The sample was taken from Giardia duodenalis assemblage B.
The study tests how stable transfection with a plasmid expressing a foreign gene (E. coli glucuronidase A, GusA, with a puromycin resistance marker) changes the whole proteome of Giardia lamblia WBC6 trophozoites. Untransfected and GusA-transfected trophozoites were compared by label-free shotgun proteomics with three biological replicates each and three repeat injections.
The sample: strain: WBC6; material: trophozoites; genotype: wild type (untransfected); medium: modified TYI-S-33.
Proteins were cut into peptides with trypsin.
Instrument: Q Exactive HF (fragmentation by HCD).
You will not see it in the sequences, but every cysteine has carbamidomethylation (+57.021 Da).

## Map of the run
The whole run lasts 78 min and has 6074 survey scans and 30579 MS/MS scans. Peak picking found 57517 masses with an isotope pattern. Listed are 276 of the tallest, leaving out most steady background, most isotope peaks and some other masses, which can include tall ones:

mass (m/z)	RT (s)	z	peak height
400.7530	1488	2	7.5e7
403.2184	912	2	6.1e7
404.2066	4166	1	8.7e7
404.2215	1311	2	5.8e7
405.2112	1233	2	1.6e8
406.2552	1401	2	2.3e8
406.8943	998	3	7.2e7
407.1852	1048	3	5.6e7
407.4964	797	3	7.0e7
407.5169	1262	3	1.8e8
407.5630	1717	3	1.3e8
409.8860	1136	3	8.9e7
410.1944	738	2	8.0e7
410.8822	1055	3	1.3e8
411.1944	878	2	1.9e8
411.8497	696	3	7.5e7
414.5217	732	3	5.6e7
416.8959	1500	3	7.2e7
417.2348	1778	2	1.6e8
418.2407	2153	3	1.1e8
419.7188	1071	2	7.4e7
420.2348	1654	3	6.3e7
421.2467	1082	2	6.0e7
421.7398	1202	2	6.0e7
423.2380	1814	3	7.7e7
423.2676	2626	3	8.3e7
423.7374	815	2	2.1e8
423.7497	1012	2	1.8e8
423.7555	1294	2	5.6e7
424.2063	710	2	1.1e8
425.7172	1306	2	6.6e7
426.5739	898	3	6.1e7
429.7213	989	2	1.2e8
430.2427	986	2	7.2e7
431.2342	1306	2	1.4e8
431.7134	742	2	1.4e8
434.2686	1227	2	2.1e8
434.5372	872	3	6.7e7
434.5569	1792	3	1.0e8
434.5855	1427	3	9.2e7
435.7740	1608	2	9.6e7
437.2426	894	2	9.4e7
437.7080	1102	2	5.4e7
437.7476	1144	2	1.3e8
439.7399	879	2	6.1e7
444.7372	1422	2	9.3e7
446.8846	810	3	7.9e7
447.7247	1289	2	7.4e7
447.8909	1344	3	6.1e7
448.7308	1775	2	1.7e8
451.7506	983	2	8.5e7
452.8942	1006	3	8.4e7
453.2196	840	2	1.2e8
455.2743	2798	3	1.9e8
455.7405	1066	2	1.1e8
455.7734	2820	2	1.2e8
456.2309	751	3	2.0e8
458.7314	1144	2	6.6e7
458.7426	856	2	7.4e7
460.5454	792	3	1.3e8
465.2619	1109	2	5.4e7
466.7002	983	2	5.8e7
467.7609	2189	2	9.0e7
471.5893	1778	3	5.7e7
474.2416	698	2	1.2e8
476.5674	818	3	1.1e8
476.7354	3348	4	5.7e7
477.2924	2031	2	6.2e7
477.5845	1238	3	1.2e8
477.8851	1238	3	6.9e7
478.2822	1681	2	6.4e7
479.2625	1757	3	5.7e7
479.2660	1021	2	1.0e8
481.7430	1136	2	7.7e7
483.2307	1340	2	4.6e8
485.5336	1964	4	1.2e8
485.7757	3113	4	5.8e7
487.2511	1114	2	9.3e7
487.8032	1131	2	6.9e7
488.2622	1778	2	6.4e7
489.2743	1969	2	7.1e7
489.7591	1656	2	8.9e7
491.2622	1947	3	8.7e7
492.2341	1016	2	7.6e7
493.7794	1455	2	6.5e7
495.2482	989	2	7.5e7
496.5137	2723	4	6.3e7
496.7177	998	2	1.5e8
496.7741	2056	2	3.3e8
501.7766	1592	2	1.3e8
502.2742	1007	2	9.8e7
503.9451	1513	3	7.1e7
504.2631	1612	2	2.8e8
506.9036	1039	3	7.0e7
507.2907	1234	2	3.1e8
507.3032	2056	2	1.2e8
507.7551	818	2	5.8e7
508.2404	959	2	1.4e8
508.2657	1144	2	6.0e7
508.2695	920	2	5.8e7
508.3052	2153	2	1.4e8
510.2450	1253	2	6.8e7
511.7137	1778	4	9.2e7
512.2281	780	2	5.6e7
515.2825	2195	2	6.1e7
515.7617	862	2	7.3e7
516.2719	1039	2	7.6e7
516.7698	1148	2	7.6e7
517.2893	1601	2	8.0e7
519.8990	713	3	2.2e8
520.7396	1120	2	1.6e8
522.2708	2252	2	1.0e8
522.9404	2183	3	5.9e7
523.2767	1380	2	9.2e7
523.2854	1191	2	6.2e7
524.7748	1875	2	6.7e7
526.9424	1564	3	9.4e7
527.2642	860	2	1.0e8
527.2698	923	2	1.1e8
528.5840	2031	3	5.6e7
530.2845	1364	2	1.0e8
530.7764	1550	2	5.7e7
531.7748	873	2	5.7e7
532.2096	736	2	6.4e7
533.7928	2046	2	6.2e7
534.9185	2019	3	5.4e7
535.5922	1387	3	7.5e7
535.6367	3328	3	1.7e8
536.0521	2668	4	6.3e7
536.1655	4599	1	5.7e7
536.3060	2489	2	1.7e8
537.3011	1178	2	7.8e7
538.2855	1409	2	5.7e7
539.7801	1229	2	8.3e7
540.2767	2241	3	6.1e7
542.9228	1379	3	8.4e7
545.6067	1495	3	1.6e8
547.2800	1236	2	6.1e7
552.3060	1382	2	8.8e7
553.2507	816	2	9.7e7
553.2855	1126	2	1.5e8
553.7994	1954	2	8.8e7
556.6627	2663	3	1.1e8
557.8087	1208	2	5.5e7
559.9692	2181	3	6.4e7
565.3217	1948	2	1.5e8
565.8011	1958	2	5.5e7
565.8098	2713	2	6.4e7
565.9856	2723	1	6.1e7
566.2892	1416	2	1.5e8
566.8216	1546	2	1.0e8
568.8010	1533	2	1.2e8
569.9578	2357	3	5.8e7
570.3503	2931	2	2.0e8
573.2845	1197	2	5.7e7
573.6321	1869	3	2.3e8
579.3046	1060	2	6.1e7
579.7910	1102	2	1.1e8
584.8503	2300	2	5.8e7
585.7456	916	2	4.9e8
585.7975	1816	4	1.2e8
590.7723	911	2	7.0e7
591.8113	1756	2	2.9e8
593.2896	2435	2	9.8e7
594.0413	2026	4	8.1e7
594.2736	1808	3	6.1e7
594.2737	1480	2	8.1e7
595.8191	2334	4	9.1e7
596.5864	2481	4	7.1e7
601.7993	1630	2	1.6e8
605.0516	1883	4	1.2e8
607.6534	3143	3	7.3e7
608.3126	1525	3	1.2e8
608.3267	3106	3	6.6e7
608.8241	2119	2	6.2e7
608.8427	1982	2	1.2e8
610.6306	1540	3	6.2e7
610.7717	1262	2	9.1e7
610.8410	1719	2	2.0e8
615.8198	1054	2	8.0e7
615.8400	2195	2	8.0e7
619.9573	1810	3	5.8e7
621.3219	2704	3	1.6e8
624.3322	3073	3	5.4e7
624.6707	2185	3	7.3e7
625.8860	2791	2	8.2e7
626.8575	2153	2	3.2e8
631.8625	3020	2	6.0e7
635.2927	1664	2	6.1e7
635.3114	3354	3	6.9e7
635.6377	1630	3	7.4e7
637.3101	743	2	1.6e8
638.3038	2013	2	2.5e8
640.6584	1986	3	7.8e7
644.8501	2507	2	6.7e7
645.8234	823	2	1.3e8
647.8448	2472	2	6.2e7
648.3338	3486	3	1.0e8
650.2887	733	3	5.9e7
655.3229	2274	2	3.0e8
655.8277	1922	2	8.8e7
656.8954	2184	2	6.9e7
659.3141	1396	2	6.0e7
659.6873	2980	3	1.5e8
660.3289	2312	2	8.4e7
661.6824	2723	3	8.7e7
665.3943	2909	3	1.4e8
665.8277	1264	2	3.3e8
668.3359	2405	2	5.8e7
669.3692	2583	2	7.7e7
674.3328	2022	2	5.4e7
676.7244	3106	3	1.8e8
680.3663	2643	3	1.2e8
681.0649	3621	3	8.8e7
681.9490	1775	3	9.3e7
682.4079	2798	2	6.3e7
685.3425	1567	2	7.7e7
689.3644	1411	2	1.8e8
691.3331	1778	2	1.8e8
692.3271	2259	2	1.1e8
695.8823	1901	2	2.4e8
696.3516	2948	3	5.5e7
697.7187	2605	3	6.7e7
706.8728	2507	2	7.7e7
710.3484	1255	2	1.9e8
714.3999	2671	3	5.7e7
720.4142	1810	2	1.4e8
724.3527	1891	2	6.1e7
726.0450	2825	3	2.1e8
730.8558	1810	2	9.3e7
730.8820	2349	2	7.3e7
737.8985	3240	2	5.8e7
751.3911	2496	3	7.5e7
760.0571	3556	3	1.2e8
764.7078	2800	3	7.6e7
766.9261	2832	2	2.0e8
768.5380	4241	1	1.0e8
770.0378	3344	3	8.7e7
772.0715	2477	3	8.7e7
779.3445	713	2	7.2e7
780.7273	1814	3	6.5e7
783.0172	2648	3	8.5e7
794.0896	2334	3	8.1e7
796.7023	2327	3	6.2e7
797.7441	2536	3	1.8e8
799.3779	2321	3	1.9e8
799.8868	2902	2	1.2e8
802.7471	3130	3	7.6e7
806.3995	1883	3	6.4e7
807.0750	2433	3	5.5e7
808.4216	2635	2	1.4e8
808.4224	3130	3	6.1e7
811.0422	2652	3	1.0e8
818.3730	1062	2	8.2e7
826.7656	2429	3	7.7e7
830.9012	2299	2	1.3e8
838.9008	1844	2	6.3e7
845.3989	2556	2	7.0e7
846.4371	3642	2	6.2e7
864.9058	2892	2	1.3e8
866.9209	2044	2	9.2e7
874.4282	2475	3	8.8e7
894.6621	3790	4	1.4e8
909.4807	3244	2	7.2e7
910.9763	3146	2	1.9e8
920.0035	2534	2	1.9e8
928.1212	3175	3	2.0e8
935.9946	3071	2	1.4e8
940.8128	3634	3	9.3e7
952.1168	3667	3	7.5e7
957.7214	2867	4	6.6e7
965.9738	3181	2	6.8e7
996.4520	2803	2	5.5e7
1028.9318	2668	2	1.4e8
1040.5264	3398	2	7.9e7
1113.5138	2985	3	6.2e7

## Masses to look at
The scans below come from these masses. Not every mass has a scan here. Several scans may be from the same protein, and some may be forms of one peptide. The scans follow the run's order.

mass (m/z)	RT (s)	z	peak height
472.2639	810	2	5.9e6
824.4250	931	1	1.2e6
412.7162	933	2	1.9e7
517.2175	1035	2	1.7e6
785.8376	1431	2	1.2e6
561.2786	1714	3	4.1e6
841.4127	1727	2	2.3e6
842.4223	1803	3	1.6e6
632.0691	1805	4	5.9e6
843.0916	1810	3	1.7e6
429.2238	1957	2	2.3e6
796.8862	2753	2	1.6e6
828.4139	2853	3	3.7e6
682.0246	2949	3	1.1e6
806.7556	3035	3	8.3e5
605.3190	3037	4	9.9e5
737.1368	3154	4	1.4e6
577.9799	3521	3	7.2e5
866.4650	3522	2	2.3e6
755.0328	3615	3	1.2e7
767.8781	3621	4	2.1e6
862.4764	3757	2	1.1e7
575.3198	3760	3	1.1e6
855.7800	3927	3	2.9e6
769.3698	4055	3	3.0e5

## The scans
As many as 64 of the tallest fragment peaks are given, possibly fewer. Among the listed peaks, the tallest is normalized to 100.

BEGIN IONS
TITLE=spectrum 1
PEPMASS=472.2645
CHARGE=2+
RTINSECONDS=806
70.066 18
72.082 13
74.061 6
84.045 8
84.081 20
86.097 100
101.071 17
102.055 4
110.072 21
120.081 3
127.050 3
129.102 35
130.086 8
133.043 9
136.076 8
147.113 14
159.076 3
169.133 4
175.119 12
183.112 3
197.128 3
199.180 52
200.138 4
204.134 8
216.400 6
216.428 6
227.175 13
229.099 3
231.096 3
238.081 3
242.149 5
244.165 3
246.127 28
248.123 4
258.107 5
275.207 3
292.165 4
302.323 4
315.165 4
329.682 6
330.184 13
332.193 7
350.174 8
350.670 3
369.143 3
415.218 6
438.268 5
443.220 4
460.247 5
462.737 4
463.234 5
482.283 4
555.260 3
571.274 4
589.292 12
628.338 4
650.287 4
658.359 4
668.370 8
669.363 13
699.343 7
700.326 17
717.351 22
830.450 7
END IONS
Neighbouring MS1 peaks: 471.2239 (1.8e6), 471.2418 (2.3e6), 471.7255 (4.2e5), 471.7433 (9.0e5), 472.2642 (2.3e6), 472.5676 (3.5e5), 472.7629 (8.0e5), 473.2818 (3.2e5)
Likeliest peptide: LLQEQQGK
Confidence: 99%
Peak identities: 86.10 = L/I immonium, 199.18 = a2, 129.10 = y1-18, 717.35 = y6, 84.08 = K-17 immonium, 700.33 = y6-17, 101.07 = Q immonium, 147.11 = y1, 227.18 = b2, 589.29 = y5, 204.13 = y2, 130.09 = y1-17, 84.05 = E-18 immonium, 350.17 = y6-18(2+), 699.34 = y6-18, 332.19 = y3, 460.25 = y4, 242.15 = internal-LQ, 258.11 = internal-QE, 443.22 = y4-17, 315.17 = y3-17, 102.06 = E immonium, 350.67 = y6-17(2+)

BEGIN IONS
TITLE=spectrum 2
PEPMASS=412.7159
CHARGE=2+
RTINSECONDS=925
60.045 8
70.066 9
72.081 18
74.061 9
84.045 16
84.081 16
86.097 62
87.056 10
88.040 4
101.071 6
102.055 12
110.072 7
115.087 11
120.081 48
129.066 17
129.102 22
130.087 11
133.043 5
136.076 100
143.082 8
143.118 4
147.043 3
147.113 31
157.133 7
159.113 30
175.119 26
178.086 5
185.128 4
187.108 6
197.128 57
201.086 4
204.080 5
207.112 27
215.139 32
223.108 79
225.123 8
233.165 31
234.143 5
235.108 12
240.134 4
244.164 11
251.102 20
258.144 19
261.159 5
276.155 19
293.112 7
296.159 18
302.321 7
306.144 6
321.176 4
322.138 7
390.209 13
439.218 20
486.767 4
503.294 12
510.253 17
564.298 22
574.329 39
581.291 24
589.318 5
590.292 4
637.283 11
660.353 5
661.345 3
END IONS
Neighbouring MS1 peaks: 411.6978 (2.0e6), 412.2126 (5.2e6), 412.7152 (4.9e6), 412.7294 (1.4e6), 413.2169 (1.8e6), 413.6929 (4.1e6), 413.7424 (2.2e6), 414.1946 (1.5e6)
Likeliest peptide: EIAAYEK as its M+1 isotope
Confidence: 90%
Peak identities: 136.08 = Y immonium, 86.10 = L/I immonium, 215.14 = a2, 147.11 = y1, 581.29 = y5, 129.10 = y1-18, 439.22 = y3, 276.16 = y2, 258.14 = y2-18, 296.16 = b3-18, 510.25 = y4, 84.08 = K-17 immonium, 84.05 = E-18 immonium, 102.06 = a1, 130.09 = y1-17, 225.12 = b2-18, 306.14 = internal-AAY
Likely interfering peptide: SYAISQR/2 at m/z 412.72, with 175.12 = y1, 251.10 = b2, 322.14 = b3, 390.21 = y3, 503.29 = y4, 574.33 = y5

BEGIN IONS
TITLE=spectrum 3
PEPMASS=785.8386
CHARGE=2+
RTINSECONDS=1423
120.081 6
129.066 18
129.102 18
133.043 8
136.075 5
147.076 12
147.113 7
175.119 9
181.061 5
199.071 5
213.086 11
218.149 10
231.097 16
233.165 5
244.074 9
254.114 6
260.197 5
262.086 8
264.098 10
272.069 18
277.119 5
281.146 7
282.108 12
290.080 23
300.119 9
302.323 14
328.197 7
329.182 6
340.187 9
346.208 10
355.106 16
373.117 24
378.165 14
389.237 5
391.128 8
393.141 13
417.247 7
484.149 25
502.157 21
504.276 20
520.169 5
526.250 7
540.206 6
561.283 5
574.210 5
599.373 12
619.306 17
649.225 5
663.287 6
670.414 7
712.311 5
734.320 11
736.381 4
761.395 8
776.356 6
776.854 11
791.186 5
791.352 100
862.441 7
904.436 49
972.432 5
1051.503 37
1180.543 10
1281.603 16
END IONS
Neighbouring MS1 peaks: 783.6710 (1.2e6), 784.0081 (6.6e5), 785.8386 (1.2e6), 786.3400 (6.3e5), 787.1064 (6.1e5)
Likeliest peptide: ECTEFIGDDSAQAK
Confidence: 99%
Peak identities: 791.35 = y8, 904.44 = y9, 1051.50 = y10, 373.12 = b3-18, 290.08 = b2, 502.16 = b4-18, 504.28 = y5, 272.07 = b2-18, 129.10 = y1-18, 619.31 = y6, 1281.60 = y12, 231.10 = internal-TE, 378.17 = internal-TEF, 213.09 = internal-TE-18, 1180.54 = y11, 346.21 = y3, 218.15 = y2, 391.13 = b3, 262.09 = a2, 133.04 = C(cam) immonium, 526.25 = y10(2+), 147.11 = y1, 417.25 = y4, 328.20 = y3-18, 329.18 = y3-17, 120.08 = F immonium, 520.17 = b4, 277.12 = internal-EF, 712.31 = y13-18(2+), 649.23 = b5-18

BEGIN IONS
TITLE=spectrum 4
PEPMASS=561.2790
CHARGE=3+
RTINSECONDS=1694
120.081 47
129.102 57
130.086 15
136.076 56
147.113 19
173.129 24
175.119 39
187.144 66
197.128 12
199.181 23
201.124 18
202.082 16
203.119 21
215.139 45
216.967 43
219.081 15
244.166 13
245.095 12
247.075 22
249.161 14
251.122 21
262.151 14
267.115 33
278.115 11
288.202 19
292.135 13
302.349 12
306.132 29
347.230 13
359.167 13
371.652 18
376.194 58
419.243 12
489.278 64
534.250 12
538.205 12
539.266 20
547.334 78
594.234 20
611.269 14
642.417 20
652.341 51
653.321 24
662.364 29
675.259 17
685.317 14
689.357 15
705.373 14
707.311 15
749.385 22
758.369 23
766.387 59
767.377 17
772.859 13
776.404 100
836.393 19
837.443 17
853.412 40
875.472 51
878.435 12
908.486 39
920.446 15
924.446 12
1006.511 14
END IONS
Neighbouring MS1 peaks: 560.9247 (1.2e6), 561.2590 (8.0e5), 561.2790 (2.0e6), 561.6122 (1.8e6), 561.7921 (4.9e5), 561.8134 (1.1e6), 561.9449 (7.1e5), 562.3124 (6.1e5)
Likeliest peptide: DKEALSNASNYLNSR
Confidence: 98%
Peak identities: 489.28 = y4, 766.39 = y6, 376.19 = y3, 136.08 = Y immonium, 652.34 = y5, 853.41 = y7, 175.12 = y1, 758.37 = b7, 836.39 = y7-17, 262.15 = y2, 359.17 = y3-17, 924.45 = y8
Likely interfering peptide: M(ox)FQDHMVNDFRPK/3 at m/z 560.93, with 147.11 = y1, 244.17 = y2, 547.33 = y4, 662.36 = y5, 675.26 = b5, 776.40 = y6, 875.47 = y7, 1006.51 = y8

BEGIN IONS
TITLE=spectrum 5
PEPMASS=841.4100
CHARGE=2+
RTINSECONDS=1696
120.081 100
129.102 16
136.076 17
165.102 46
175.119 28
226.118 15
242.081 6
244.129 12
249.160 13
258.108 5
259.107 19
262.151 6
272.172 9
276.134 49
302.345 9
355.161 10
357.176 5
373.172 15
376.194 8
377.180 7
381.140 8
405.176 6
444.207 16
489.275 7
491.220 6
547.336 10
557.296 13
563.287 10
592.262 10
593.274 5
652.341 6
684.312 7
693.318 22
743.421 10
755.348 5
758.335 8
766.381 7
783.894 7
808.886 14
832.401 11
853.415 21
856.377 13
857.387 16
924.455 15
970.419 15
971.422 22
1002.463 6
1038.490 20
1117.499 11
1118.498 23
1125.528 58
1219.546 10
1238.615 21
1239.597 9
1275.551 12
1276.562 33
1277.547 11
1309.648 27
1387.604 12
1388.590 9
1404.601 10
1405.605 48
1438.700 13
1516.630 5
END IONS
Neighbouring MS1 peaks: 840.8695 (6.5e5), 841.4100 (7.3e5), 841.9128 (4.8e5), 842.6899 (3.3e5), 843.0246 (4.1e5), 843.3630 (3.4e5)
Same neutral mass as scan 4, at another charge and at about the same time. Shared peaks include that scan's y1, y2, y3, y4, y5, y6, y7 and y8.
Likeliest peptide: DKEALSNASNYLNSR
Confidence: 99%
Peak identities: 1125.53 = y10, 175.12 = y1, 1309.65 = y12, 1238.62 = y11, 853.42 = y7, 1038.49 = y9, 136.08 = Y immonium, 444.21 = b4, 924.46 = y8, 373.17 = b3, 226.12 = b2-18, 1438.70 = y13, 557.30 = b5, 244.13 = b2, 832.40 = prec-18(2+), 355.16 = b3-18, 376.19 = y3, 489.28 = y4, 766.38 = y6, 783.89 = y14(2+), 652.34 = y5, 262.15 = y2

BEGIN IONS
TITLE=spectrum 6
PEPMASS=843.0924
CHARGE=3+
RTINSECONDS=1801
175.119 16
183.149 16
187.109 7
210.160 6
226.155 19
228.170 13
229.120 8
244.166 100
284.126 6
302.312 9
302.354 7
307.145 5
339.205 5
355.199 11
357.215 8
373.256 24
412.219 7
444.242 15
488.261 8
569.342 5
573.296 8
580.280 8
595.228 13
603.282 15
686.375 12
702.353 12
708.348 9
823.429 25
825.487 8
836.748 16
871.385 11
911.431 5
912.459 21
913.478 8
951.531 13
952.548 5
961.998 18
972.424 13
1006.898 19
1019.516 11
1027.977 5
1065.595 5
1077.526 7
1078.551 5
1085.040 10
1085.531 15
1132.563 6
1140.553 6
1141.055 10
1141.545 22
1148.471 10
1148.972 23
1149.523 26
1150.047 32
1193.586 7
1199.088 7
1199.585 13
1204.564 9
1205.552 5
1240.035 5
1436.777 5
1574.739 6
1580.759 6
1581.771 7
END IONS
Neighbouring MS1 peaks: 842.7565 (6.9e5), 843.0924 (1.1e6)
Likeliest peptide: KVEMDVGTTQDEQLKHLEAEPK as its M+2 isotope
Confidence: 99%
Peak identities: 244.17 = y2, 823.43 = y7, 1141.55 = b20(2+), 912.46 = y16(2+), 226.16 = y2-18, 962.00 = y17(2+), 836.75 = prec-17(3+), 603.28 = b5, 444.24 = y4, 951.53 = y8, 228.17 = b2, 1199.59 = y21(2+) 13C, 702.35 = b6, 686.38 = y6, 355.20 = y3-18, 1019.52 = y18(2+), 1141.06 = y20-17(2+), 1085.04 = y19(2+), 1204.56 = b11, 357.22 = b3, 573.30 = y5, 229.12 = internal-VE, 488.26 = b4, 1199.09 = y21(2+), 187.11 = y3(2+), 412.22 = y7(2+), 1132.56 = b20-18(2+), 210.16 = b2-18, 1140.55 = y20-18(2+), 1574.74 = b14, 339.21 = b3-18, 911.43 = b16-18(2+)

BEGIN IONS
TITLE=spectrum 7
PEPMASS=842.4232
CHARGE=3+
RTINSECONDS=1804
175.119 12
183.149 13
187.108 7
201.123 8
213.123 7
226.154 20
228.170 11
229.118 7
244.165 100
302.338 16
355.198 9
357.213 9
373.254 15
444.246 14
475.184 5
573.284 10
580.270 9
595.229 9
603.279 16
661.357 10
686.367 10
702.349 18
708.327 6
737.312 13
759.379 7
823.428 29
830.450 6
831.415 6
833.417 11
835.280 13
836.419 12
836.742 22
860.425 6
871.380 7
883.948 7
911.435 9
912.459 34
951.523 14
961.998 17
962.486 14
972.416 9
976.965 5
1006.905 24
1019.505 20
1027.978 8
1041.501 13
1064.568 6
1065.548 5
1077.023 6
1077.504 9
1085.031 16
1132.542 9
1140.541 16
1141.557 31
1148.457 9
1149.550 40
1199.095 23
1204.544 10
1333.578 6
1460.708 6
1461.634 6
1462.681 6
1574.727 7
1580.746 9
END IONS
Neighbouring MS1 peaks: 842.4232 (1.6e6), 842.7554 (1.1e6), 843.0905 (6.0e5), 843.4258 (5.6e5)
Likeliest peptide: KVEMDVGTTQDEQLKHLEAEPK
Confidence: 99%
Peak identities: 244.17 = y2, 1149.55 = y20(2+), 912.46 = y16(2+), 1141.56 = b20(2+), 823.43 = y7, 1199.10 = y21(2+), 836.74 = prec-17(3+), 226.15 = y2-18, 1019.51 = y18(2+), 702.35 = b6, 962.00 = y17(2+), 1085.03 = y19(2+), 603.28 = b5, 1140.54 = y20-18(2+), 444.25 = y4, 951.52 = y8, 1041.50 = b18(2+), 836.42 = prec-18(3+), 228.17 = b2, 833.42 = y14(2+), 661.36 = y11(2+), 686.37 = y6, 573.28 = y5, 1204.54 = b11, 355.20 = y3-18, 1132.54 = b20-18(2+), 911.44 = b16-18(2+), 357.21 = b3, 201.12 = internal-VE-28, 759.38 = b7, 229.12 = internal-VE, 187.11 = y3(2+), 1574.73 = b14, 883.95 = y15(2+), 1333.58 = b12, 1077.02 = b19(2+), 860.43 = b8, 1461.63 = b13, 475.18 = internal-VEMD

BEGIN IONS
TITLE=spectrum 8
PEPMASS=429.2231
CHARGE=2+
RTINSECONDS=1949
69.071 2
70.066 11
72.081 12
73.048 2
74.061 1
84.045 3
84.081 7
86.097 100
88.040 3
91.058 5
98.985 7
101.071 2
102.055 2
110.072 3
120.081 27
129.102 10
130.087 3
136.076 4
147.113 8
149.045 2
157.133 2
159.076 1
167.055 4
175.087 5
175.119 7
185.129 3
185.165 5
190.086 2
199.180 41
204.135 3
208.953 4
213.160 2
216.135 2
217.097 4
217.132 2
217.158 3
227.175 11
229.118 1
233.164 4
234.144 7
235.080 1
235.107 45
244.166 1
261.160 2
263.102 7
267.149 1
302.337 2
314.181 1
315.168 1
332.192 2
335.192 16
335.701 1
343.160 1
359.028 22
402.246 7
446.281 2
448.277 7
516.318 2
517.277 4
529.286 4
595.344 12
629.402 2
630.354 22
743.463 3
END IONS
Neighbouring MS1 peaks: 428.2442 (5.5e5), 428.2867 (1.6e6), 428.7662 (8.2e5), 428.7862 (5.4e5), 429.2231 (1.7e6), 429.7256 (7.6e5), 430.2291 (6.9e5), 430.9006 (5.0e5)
Likeliest peptide: DFFITSK
Confidence: 99%
Peak identities: 86.10 = L/I immonium, 235.11 = a2, 120.08 = F immonium, 335.19 = y3, 595.34 = y5, 129.10 = y1-18, 147.11 = y1, 234.14 = y2, 84.08 = K-17 immonium, 263.10 = b2, 448.28 = y4, 233.16 = internal-FI-28, 130.09 = y1-17, 88.04 = a1, 261.16 = internal-FI, 216.14 = y2-18, 74.06 = T immonium

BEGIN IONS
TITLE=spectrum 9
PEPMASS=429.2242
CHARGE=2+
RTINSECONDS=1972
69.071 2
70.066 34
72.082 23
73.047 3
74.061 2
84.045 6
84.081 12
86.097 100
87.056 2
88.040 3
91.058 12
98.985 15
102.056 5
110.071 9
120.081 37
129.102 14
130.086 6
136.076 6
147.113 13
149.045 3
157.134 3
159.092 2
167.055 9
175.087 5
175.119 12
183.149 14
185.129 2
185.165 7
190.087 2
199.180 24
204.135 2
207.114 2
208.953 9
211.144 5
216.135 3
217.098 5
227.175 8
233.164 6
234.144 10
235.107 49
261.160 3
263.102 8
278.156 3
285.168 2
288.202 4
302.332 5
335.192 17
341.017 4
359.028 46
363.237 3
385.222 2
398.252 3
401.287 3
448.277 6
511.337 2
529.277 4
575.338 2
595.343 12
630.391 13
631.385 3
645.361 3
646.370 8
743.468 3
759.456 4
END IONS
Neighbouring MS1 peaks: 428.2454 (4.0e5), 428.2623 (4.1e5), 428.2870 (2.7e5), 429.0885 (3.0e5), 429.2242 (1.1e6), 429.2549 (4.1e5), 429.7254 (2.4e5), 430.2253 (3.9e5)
The same precursor as scan 8 and at about the same time. Recurring here: that scan's b2, y1, y2, y3, y4 and y5.
Likeliest peptide: DFFITSK
Confidence: 99%
Peak identities: 86.10 = L/I immonium, 235.11 = a2, 120.08 = F immonium, 335.19 = y3, 129.10 = y1-18, 147.11 = y1, 84.08 = K-17 immonium, 595.34 = y5, 234.14 = y2, 263.10 = b2, 448.28 = y4, 233.16 = internal-FI-28, 130.09 = y1-17, 88.04 = a1, 261.16 = internal-FI, 216.14 = y2-18, 74.06 = T immonium

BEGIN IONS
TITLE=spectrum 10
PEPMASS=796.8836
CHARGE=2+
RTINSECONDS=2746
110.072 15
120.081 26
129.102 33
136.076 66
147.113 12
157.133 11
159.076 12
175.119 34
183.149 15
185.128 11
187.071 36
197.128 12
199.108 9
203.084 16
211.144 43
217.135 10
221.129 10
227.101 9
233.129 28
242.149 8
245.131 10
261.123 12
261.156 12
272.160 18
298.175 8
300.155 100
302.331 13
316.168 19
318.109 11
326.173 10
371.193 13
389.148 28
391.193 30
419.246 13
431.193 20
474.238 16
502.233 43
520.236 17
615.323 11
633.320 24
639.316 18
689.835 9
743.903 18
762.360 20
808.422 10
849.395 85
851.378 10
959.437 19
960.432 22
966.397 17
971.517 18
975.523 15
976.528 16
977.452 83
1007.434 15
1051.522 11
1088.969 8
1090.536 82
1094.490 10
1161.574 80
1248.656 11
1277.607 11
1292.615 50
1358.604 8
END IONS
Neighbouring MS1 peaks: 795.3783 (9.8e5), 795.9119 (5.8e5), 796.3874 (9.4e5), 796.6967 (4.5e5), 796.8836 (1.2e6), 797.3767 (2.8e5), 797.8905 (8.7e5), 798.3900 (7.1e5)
Likeliest peptide: DAIMALQSELESER as its M+1 isotope
Confidence: 99%
Peak identities: 300.16 = b3, 849.40 = y7, 977.45 = y8, 1090.54 = y9, 1161.57 = y10, 1292.62 = y11, 502.23 = b5, 187.07 = b2, 175.12 = y1, 391.19 = y3, 633.32 = y5, 960.43 = y8-17, 431.19 = b4, 762.36 = y6, 316.17 = internal-AIM, 272.16 = a3, 520.24 = y4, 474.24 = a5, 203.08 = internal-MA, 159.08 = a2, 157.13 = internal-AI-28, 185.13 = internal-AI, 615.32 = b6, 245.13 = internal-IM, 217.14 = internal-IM-28, 242.15 = internal-LQ

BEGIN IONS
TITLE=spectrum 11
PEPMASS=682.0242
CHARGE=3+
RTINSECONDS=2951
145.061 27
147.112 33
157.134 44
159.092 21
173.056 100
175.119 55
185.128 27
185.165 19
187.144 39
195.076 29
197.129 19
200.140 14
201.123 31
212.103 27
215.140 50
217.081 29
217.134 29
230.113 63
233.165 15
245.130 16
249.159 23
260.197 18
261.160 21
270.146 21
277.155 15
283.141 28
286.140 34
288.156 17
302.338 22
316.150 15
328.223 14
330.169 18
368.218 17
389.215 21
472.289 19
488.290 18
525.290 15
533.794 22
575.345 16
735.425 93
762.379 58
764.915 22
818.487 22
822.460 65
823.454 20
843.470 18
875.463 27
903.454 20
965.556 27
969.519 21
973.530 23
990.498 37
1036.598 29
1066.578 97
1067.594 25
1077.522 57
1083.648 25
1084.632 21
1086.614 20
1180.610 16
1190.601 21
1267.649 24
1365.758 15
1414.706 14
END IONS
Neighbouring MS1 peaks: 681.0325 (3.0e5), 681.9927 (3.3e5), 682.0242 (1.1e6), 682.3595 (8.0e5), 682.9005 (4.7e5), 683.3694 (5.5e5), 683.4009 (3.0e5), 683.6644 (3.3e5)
Likeliest peptide: TQSSILFSNPFSPLNVHR
Confidence: 99%
Peak identities: 1066.58 = y9, 735.43 = y6, 822.46 = y7, 230.11 = b2, 175.12 = y1, 212.10 = b2-18, 1267.65 = y11, 533.79 = y9(2+), 270.15 = internal-SSI-18, 969.52 = y8, 288.16 = internal-SSI, 368.22 = y6(2+), 1180.61 = y10, 525.29 = y4, 1414.71 = y12

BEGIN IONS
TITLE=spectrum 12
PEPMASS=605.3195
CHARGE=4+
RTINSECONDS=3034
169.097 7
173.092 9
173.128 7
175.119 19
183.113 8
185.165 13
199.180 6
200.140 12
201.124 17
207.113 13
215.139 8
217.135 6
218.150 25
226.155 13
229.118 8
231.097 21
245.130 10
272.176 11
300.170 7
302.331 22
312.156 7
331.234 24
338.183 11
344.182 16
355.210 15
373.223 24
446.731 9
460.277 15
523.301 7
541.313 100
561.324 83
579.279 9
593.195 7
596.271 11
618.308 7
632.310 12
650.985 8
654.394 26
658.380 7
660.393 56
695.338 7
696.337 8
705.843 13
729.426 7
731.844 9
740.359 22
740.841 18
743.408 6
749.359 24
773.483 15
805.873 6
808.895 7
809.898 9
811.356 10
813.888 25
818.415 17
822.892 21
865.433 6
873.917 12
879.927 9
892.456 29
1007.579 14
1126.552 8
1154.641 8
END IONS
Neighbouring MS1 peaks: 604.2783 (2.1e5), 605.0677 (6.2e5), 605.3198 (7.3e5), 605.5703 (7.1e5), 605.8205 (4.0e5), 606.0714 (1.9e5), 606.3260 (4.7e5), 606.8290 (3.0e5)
Likeliest peptide: KPFPAIQDDNHFSFLVTELAK as its M+1 isotope
Confidence: 99%
Peak identities: 541.31 = b5, 561.32 = y5, 660.39 = y6, 654.39 = b6, 813.89 = b14-18(2+), 218.15 = y2, 331.23 = y3, 373.22 = b3, 749.36 = b13(2+), 740.36 = b13-18(2+), 231.10 = internal-TE, 822.89 = b14(2+), 740.84 = b13-17(2+), 201.12 = y2-17, 344.18 = internal-TEL, 773.48 = y7, 460.28 = y4, 355.21 = b3-18, 1007.58 = y9, 705.84 = b12(2+), 226.16 = b2, 200.14 = y2-18, 632.31 = b11(2+), 873.92 = y15-17(2+), 245.13 = internal-PF, 809.90 = y14-17(2+), 1154.64 = y10, 1126.55 = b10, 523.30 = b5-18, 169.10 = internal-PA, 217.14 = internal-PF-28

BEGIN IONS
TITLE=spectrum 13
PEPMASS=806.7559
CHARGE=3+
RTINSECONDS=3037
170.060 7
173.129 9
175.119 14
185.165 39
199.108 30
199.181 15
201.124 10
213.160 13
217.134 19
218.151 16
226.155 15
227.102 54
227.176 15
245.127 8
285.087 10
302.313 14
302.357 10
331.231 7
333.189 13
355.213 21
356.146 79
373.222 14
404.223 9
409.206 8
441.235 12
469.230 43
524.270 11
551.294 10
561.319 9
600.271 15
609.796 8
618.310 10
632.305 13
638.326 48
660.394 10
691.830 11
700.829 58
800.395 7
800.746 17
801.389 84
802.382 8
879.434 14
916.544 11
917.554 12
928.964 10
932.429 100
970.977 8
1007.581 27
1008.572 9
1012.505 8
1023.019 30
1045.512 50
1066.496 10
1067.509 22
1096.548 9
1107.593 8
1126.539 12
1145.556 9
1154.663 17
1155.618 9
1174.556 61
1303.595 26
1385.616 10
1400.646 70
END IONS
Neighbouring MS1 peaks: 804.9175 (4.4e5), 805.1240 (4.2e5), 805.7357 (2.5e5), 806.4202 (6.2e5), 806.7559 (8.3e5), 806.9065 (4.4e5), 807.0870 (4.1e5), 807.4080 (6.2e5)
Likeliest peptide: KPFPAIQDDNHFSFLVTELAK as its M+1 isotope
Confidence: 98%
Peak identities: 1023.02 = y18(2+), 1007.58 = y9, 355.21 = b3-18, 800.75 = prec-17(3+), 1154.66 = y10, 218.15 = y2, 226.16 = b2, 879.43 = b15(2+), 373.22 = b3, 632.31 = b11(2+), 1126.54 = b10, 660.39 = y6, 928.96 = b16(2+), 201.12 = y2-17, 1096.55 = y19(2+), 561.32 = y5, 970.98 = b17-17(2+), 1012.51 = b9, 331.23 = y3

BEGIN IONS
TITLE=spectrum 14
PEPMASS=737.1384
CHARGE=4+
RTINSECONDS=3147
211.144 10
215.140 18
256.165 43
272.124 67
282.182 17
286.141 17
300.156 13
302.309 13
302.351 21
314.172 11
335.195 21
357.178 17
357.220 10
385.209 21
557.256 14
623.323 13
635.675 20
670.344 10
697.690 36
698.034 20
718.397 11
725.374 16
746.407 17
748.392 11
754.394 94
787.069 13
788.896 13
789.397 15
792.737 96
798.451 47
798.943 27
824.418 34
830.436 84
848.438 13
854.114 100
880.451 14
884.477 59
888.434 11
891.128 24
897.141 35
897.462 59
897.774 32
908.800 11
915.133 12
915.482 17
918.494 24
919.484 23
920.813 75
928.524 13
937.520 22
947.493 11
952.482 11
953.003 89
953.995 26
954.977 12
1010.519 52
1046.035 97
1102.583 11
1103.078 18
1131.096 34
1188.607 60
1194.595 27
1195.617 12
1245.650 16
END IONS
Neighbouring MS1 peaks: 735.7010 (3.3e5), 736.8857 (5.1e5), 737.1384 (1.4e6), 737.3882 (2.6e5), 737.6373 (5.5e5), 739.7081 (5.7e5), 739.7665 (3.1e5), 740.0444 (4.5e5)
Likeliest peptide: ALAEAIDGIADHGDAAQQLQQELAALRR as its M+1 isotope
Confidence: 90%
Peak identities: 854.11 = y24(3+), 1046.04 = y19(2+), 792.74 = y22(3+), 754.39 = y21(3+), 953.00 = y17(2+), 830.44 = y23(3+), 920.81 = y26(3+), 272.12 = internal-AEA, 1188.61 = y22(2+), 884.48 = y16(2+), 1010.52 = y18(2+), 798.45 = y14(2+), 256.17 = b3, 697.69 = y19(3+), 897.14 = y25(3+), 1131.10 = y21(2+), 385.21 = b4, 635.68 = y17(3+), 1103.08 = y20(2+) 13C, 286.14 = internal-IDG, 357.18 = internal-AIDG, 300.16 = internal-AID, 1102.58 = y20(2+), 314.17 = internal-LAE

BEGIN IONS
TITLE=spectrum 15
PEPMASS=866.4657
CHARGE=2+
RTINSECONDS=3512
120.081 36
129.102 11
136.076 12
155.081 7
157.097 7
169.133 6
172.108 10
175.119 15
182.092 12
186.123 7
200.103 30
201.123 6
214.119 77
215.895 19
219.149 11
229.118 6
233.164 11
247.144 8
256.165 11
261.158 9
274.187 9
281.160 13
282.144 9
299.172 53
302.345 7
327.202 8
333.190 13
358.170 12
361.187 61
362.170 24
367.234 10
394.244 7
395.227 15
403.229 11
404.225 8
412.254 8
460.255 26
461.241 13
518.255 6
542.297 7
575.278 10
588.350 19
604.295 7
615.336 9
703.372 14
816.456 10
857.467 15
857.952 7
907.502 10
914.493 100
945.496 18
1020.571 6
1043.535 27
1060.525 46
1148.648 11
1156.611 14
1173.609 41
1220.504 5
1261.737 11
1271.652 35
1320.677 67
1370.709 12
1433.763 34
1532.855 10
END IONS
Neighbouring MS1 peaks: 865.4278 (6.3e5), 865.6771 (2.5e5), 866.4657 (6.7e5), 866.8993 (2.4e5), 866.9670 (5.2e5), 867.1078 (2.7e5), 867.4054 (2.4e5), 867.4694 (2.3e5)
Likeliest peptide: QAVIFIDEIDALASAR
Confidence: 99%
Peak identities: 1320.68 = y12, 299.17 = b3, 1060.53 = y10, 1173.61 = y11, 120.08 = F immonium, 1433.76 = y13, 200.10 = b2, 588.35 = y6, 945.50 = y9, 175.12 = y1, 395.23 = b4-17, 857.47 = prec-18(2+), 703.37 = y7, 333.19 = y3, 281.16 = b3-18, 182.09 = b2-18, 256.17 = internal-ALA, 233.16 = internal-IF-28, 816.46 = y8, 172.11 = a2, 261.16 = internal-IF, 282.14 = b3-17, 412.25 = b4, 404.23 = y4, 394.24 = b4-18, 542.30 = b5-17, 857.95 = prec-17(2+), 201.12 = internal-ID-28, 229.12 = internal-ID

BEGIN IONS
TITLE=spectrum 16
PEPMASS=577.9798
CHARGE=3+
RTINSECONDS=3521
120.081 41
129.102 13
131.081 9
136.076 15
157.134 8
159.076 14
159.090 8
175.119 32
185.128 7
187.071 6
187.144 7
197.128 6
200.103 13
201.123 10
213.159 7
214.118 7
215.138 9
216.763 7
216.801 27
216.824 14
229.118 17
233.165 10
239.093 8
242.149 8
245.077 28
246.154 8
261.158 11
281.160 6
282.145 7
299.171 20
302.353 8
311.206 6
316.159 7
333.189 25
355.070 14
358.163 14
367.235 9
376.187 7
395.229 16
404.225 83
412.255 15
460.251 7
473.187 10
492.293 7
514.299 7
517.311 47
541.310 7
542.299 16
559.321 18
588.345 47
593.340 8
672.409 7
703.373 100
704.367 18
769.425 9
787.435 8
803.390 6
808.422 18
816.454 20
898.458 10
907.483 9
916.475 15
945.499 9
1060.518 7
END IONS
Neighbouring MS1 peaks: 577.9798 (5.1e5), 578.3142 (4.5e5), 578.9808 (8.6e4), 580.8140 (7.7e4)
The same neutral mass as scan 15, at another charge and at about the same time. Shared peaks include that scan's y1, y3, y4, y6, y7, y8, y9 and y10.
Likeliest peptide: QAVIFIDEIDALASAR
Confidence: 99%
Peak identities: 703.37 = y7, 404.23 = y4, 588.35 = y6, 517.31 = y5, 120.08 = F immonium, 175.12 = y1, 245.08 = internal-DE, 333.19 = y3, 299.17 = b3, 816.45 = y8, 559.32 = b5, 229.12 = internal-ID, 395.23 = b4-17, 542.30 = b5-17, 916.48 = b8, 412.26 = b4, 358.16 = internal-IDE, 159.08 = internal-AS, 200.10 = b2, 261.16 = internal-IF, 201.12 = internal-ID-28, 898.46 = b8-18, 473.19 = internal-DEID, 233.17 = internal-IF-28, 945.50 = y9, 769.43 = b7-18, 131.08 = internal-AS-28, 157.13 = internal-AL-28, 246.15 = y2, 787.44 = b7, 672.41 = b6, 282.15 = b3-17, 541.31 = b5-18, 213.16 = internal-VI, 376.19 = internal-FID, 1060.52 = y10, 185.13 = internal-AL, 316.16 = y3-17, 281.16 = b3-18, 187.07 = internal-DA

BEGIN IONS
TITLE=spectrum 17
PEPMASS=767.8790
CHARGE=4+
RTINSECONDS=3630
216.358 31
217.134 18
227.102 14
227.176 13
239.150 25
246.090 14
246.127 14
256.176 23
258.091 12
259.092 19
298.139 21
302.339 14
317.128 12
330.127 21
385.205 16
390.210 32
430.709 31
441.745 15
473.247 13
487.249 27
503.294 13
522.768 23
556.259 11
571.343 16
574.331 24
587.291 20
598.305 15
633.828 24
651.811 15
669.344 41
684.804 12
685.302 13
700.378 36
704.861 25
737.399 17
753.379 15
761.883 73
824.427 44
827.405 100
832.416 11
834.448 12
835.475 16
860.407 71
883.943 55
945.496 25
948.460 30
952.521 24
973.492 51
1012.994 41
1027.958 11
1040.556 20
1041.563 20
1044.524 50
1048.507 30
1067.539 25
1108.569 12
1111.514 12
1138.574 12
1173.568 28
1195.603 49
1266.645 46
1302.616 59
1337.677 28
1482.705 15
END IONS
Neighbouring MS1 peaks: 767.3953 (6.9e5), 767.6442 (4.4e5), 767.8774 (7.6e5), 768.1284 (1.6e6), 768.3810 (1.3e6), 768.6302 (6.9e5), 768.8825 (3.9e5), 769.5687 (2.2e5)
Likeliest peptide: VRPFAECLAEEIMNAAAGADKSYAISQR
Confidence: 99%
Protein: SSU ribosomal protein S7P/S5 (QR46_4271, A0A132NNV5)
Peak identities: 827.41 = y16(2+), 761.88 = y15(2+), 860.41 = b7, 1302.62 = b11, 883.94 = y17(2+), 973.49 = b8, 1044.52 = b9, 1195.60 = y11, 1266.65 = y12, 824.43 = y7, 669.34 = y13(2+), 1012.99 = y19(2+), 700.38 = b6, 390.21 = y3, 430.71 = b7(2+), 948.46 = y18(2+), 1048.51 = y20(2+), 1173.57 = b10, 1337.68 = y13, 487.25 = b8(2+), 945.50 = a8, 239.15 = b2-17, 1067.54 = y9, 704.86 = y14(2+), 574.33 = y5, 633.83 = y12(2+), 952.52 = y8, 522.77 = b9(2+), 256.18 = b2, 330.13 = internal-AEE, 587.29 = b10(2+), 259.09 = internal-EE, 737.40 = y6, 571.34 = b5, 598.31 = y11(2+), 753.38 = y15-17(2+), 651.81 = b11(2+), 246.09 = internal-MN, 503.29 = y4, 317.13 = internal-MNA, 1138.57 = y10, 832.42 = a7

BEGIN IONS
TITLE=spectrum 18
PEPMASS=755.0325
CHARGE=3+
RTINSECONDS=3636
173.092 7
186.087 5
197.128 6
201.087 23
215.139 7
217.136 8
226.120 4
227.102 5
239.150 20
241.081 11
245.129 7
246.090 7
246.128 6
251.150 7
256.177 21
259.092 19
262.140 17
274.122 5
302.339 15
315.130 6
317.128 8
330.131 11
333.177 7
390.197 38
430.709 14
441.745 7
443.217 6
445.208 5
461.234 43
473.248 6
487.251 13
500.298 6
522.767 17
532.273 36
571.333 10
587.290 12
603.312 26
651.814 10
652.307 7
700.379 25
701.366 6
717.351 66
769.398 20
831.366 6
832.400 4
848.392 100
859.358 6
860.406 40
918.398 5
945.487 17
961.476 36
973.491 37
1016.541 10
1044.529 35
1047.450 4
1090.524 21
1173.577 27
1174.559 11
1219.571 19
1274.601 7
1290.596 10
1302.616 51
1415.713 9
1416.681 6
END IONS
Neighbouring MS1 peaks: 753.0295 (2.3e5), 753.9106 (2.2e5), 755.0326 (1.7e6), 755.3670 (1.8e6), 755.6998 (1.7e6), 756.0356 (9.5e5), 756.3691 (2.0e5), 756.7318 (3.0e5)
Relative to scan 17, the neutral mass is about 805.41 Da lighter. Shared peaks include that scan's b8, b8(2+), b9, b9(2+), b10, b10(2+), b11 and b11(2+). Moved by the same mass: scan 17's y11 to 390.20 (y4 here), y12 to 461.23 (y5 here), y13 to 532.27 (y6 here).
Likeliest peptide: VRPFAECLAEEIMNAAAGADK
Confidence: 99%
Protein: SSU ribosomal protein S7P/S5 (QR46_4271, A0A132NNV5)
Peak identities: 848.39 = y9, 717.35 = y8, 1302.62 = b11, 461.23 = y5, 860.41 = b7, 390.20 = y4, 973.49 = b8, 532.27 = y6, 961.48 = y10, 1044.53 = b9, 1173.58 = b10, 603.31 = y7, 700.38 = b6, 201.09 = internal-AE, 256.18 = b2, 1090.52 = y11, 239.15 = b2-17, 259.09 = internal-EE, 1219.57 = y12, 262.14 = y2, 522.77 = b9(2+), 430.71 = b7(2+), 487.25 = b8(2+), 587.29 = b10(2+), 330.13 = internal-AEE, 241.08 = internal-EE-18, 1290.60 = y13, 571.33 = b5, 651.81 = b11(2+), 1016.54 = a9, 1415.71 = b12, 217.14 = internal-PF-28, 317.13 = internal-MNA, 246.09 = internal-MN, 333.18 = y3, 173.09 = internal-AE-28, 245.13 = internal-PF, 443.22 = internal-LAEE, 831.37 = y9-17, 246.13 = internal-CL-28, 315.13 = internal-AGAD, 500.30 = b4, 445.21 = internal-PFAE, 186.09 = internal-NA, 274.12 = internal-CL

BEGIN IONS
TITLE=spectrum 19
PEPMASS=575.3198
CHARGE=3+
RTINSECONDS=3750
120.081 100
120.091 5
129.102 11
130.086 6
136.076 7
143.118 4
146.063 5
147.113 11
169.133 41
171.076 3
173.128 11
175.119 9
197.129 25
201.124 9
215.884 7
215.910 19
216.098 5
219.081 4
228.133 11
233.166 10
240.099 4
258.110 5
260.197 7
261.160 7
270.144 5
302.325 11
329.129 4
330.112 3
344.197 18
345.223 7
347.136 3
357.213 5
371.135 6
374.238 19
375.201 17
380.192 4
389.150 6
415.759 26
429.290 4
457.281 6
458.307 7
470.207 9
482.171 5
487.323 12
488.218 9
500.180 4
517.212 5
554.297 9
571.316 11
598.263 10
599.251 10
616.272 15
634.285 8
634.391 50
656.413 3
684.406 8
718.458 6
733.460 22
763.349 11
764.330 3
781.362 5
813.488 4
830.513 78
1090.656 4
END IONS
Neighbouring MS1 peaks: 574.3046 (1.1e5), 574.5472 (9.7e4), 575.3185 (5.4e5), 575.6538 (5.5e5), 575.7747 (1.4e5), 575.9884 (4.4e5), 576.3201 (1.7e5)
Likeliest peptide: QSMSTVFLPVFLNLK
Confidence: 99%
Peak identities: 120.08 = F immonium, 830.51 = y7, 634.39 = y5, 169.13 = internal-PV-28, 415.76 = y7(2+), 197.13 = internal-PV, 733.46 = y6, 374.24 = y3, 344.20 = internal-PVF, 375.20 = internal-FLN, 616.27 = b6-18, 487.32 = y4, 763.35 = b7-18, 129.10 = y1-18, 147.11 = y1, 173.13 = internal-TV-28, 228.13 = internal-LN, 233.17 = internal-FL-28, 201.12 = internal-TV, 634.29 = b6, 684.41 = internal-PVFLNL, 260.20 = y2, 261.16 = internal-FL, 130.09 = y1-17, 457.28 = internal-VFLP, 517.21 = b5-18, 357.21 = y3-17, 216.10 = b2, 781.36 = b7, 813.49 = y7-17, 219.08 = internal-SM, 329.13 = b3-18, 1090.66 = y9, 347.14 = b3, 330.11 = b3-17, 764.33 = b7-17

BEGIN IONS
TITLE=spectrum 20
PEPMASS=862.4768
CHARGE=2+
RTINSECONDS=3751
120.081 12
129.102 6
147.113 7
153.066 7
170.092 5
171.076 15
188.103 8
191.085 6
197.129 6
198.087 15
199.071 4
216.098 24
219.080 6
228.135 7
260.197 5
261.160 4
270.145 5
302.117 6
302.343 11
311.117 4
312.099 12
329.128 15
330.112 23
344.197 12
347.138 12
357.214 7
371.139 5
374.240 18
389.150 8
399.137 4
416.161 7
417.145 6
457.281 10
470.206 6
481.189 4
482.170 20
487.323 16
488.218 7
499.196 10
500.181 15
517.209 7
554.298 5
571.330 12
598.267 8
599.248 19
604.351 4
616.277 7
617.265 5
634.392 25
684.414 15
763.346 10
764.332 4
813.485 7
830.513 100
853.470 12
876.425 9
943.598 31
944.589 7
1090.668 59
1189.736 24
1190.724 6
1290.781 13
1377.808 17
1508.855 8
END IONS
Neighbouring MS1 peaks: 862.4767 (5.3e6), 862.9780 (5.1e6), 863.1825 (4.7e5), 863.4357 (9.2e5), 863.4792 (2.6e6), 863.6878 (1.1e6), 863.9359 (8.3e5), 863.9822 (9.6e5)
Same neutral mass as scan 19, in a different charge state and at about the same time. The peaks in common include that scan's b3, y1, y2, y3, y4, y5, y7 and y9.
Likeliest peptide: QSMSTVFLPVFLNLK
Confidence: 99%
Peak identities: 830.51 = y7, 1090.67 = y9, 943.60 = y8, 634.39 = y5, 1189.74 = y10, 216.10 = b2, 330.11 = b3-17, 374.24 = y3, 1377.81 = y12, 487.32 = y4, 329.13 = b3-18, 198.09 = b2-18, 1290.78 = y11, 853.47 = prec-18(2+), 344.20 = internal-PVF, 120.08 = F immonium, 347.14 = b3, 457.28 = internal-VFLP, 763.35 = b7-18, 876.43 = b8-18, 188.10 = a2, 1508.86 = y13, 357.21 = y3-17, 616.28 = b6-18, 517.21 = b5-18, 813.49 = y7-17, 147.11 = y1, 228.14 = internal-LN, 416.16 = b4-18, 219.08 = internal-SM, 197.13 = internal-PV, 129.10 = y1-18, 417.15 = b4-17, 191.09 = internal-SM-28, 260.20 = y2, 617.27 = b6-17, 764.33 = b7-17, 261.16 = internal-FL, 199.07 = b2-17

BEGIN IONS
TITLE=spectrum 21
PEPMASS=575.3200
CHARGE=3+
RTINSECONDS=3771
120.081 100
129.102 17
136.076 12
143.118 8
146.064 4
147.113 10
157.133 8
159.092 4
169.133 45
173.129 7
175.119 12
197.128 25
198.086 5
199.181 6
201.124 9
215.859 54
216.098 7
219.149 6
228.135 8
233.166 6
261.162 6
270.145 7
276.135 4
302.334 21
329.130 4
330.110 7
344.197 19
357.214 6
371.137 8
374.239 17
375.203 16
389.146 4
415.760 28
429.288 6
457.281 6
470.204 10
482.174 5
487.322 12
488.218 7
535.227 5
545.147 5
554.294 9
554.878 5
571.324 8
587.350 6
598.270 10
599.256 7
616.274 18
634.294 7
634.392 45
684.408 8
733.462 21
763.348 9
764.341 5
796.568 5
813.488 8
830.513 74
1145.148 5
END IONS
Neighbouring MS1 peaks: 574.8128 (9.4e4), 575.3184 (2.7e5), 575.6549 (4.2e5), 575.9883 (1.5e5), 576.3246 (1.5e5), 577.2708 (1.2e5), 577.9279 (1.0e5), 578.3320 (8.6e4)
Same precursor as scan 19 and at about the same time. The peaks in common include scan 19's b6, y1, y3, y4, y5, y6, y7 and y7(2+).
Likeliest peptide: QSMSTVFLPVFLNLK
Confidence: 99%
Peak identities: 120.08 = F immonium, 830.51 = y7, 634.39 = y5, 169.13 = internal-PV-28, 415.76 = y7(2+), 197.13 = internal-PV, 733.46 = y6, 344.20 = internal-PVF, 616.27 = b6-18, 374.24 = y3, 129.10 = y1-18, 375.20 = internal-FLN, 487.32 = y4, 147.11 = y1, 763.35 = b7-18, 201.12 = internal-TV, 228.14 = internal-LN, 684.41 = internal-PVFLNL, 813.49 = y7-17, 571.32 = internal-PVFLN, 634.29 = b6, 173.13 = internal-TV-28, 330.11 = b3-17, 216.10 = b2, 261.16 = internal-FL, 233.17 = internal-FL-28, 457.28 = internal-VFLP, 357.21 = y3-17, 198.09 = b2-18, 329.13 = b3-18

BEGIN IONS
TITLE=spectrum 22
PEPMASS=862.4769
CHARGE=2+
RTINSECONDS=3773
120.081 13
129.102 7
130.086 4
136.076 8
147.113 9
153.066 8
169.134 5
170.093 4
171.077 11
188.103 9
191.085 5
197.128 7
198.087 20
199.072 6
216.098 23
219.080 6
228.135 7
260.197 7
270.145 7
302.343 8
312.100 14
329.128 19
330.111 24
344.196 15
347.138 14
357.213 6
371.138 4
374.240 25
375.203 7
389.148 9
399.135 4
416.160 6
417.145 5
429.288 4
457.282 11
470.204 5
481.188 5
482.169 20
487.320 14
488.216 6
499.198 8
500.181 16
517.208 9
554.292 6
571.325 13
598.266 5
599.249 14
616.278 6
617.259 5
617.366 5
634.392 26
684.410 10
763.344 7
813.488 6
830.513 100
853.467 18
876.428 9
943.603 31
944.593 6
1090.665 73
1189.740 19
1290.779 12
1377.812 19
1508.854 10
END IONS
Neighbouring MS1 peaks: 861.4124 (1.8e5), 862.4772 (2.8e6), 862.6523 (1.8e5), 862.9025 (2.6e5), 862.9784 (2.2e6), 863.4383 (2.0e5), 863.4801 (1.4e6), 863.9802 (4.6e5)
The same precursor as scan 20 and at about the same time. Shared peaks include that scan's y5, y7, y8, y9, y10, y11, y12 and y13.
Likeliest peptide: QSMSTVFLPVFLNLK
Confidence: 99%
Peak identities: 830.51 = y7, 1090.67 = y9, 943.60 = y8, 634.39 = y5, 374.24 = y3, 330.11 = b3-17, 216.10 = b2, 198.09 = b2-18, 329.13 = b3-18, 1377.81 = y12, 1189.74 = y10, 853.47 = prec-18(2+), 344.20 = internal-PVF, 347.14 = b3, 487.32 = y4, 120.08 = F immonium, 571.33 = internal-PVFLN, 1290.78 = y11, 457.28 = internal-VFLP, 684.41 = internal-PVFLNL, 1508.85 = y13, 188.10 = a2, 147.11 = y1, 876.43 = b8-18, 517.21 = b5-18, 129.10 = y1-18, 763.34 = b7-18, 228.14 = internal-LN, 197.13 = internal-PV, 375.20 = internal-FLN, 260.20 = y2, 219.08 = internal-SM, 616.28 = b6-18, 416.16 = b4-18, 357.21 = y3-17, 813.49 = y7-17, 199.07 = b2-17, 169.13 = internal-PV-28, 191.09 = internal-SM-28, 417.15 = b4-17, 617.37 = y5-17, 617.26 = b6-17, 130.09 = y1-17

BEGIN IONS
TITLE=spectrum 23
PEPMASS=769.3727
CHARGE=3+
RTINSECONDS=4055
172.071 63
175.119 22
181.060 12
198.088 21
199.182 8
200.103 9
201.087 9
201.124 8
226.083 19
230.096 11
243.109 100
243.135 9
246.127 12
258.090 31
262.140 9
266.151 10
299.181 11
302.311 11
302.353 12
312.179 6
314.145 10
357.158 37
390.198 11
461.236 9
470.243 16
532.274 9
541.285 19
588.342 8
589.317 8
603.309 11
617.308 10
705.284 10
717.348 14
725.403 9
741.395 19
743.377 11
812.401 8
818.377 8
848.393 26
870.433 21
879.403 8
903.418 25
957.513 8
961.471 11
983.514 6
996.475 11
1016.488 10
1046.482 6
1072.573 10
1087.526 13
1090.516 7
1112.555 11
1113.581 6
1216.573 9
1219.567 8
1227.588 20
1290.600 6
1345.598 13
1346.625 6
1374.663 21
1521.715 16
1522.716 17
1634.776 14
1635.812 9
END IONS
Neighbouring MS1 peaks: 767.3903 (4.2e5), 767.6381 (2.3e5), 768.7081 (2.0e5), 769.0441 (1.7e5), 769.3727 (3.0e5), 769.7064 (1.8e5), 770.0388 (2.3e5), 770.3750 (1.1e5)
Against scan 18, this peptide measures about 43.02 Da heavier. The peaks in common include scan 18's y6, y7, y8, y9, y10, y11, y12 and y13. Moved by the same mass: scan 18's b7 to 903.42, b9 to 1087.53, b10 to 1216.57.
Likeliest peptide: (carb)-VRPFAECLAEEIMNAAAGADK
Confidence: 75%
Protein: SSU ribosomal protein S7P/S5 (QR46_4271, A0A132NNV5), if the peptide is right
Peak identities: 848.39 = y9, 903.42 = b7, 717.35 = y8, 1087.53 = b9, 1345.60 = b11, 299.18 = b2, 961.47 = y10, 743.38 = b6, 390.20 = y4, 603.31 = y7, 1016.49 = b8, 532.27 = y6, 200.10 = internal-AAG, 461.24 = y5, 262.14 = y2, 1216.57 = b10, 1219.57 = y12, 879.40 = b15-17(2+), 1090.52 = y11, 1290.60 = y13

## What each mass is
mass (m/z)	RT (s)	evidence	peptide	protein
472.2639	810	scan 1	LLQEQQGK	-
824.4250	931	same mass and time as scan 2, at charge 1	EIAAYEK as its M+1 isotope	-
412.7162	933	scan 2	EIAAYEK as its M+1 isotope	-
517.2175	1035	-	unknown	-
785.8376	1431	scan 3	ECTEFIGDDSAQAK	-
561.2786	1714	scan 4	DKEALSNASNYLNSR	-
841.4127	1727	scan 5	DKEALSNASNYLNSR	-
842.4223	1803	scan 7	KVEMDVGTTQDEQLKHLEAEPK	-
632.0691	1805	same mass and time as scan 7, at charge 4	KVEMDVGTTQDEQLKHLEAEPK	-
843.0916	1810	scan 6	KVEMDVGTTQDEQLKHLEAEPK as its M+2 isotope	-
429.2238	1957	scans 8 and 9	DFFITSK	-
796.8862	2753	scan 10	DAIMALQSELESER as its M+1 isotope	-
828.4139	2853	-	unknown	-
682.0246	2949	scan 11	TQSSILFSNPFSPLNVHR	-
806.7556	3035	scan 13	KPFPAIQDDNHFSFLVTELAK as its M+1 isotope	-
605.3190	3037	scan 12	KPFPAIQDDNHFSFLVTELAK as its M+1 isotope	-
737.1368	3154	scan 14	ALAEAIDGIADHGDAAQQLQQELAALRR as its M+1 isotope	-
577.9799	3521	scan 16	QAVIFIDEIDALASAR	-
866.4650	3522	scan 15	QAVIFIDEIDALASAR	-
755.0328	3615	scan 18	VRPFAECLAEEIMNAAAGADK	SSU ribosomal protein S7P/S5 (A0A132NNV5)
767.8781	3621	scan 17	VRPFAECLAEEIMNAAAGADKSYAISQR	SSU ribosomal protein S7P/S5 (A0A132NNV5)
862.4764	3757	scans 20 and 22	QSMSTVFLPVFLNLK	-
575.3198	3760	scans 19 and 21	QSMSTVFLPVFLNLK	-
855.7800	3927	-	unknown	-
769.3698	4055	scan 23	(carb)-VRPFAECLAEEIMNAAAGADK (uncertain)	SSU ribosomal protein S7P/S5 (A0A132NNV5), if the peptide is right

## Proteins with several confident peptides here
- Scans 17 and 18: 2 peptides of SSU ribosomal protein S7P/S5 (QR46_4271, A0A132NNV5). These scans cover residues 170-197 of its 208 residues. Scan 23 may belong here too.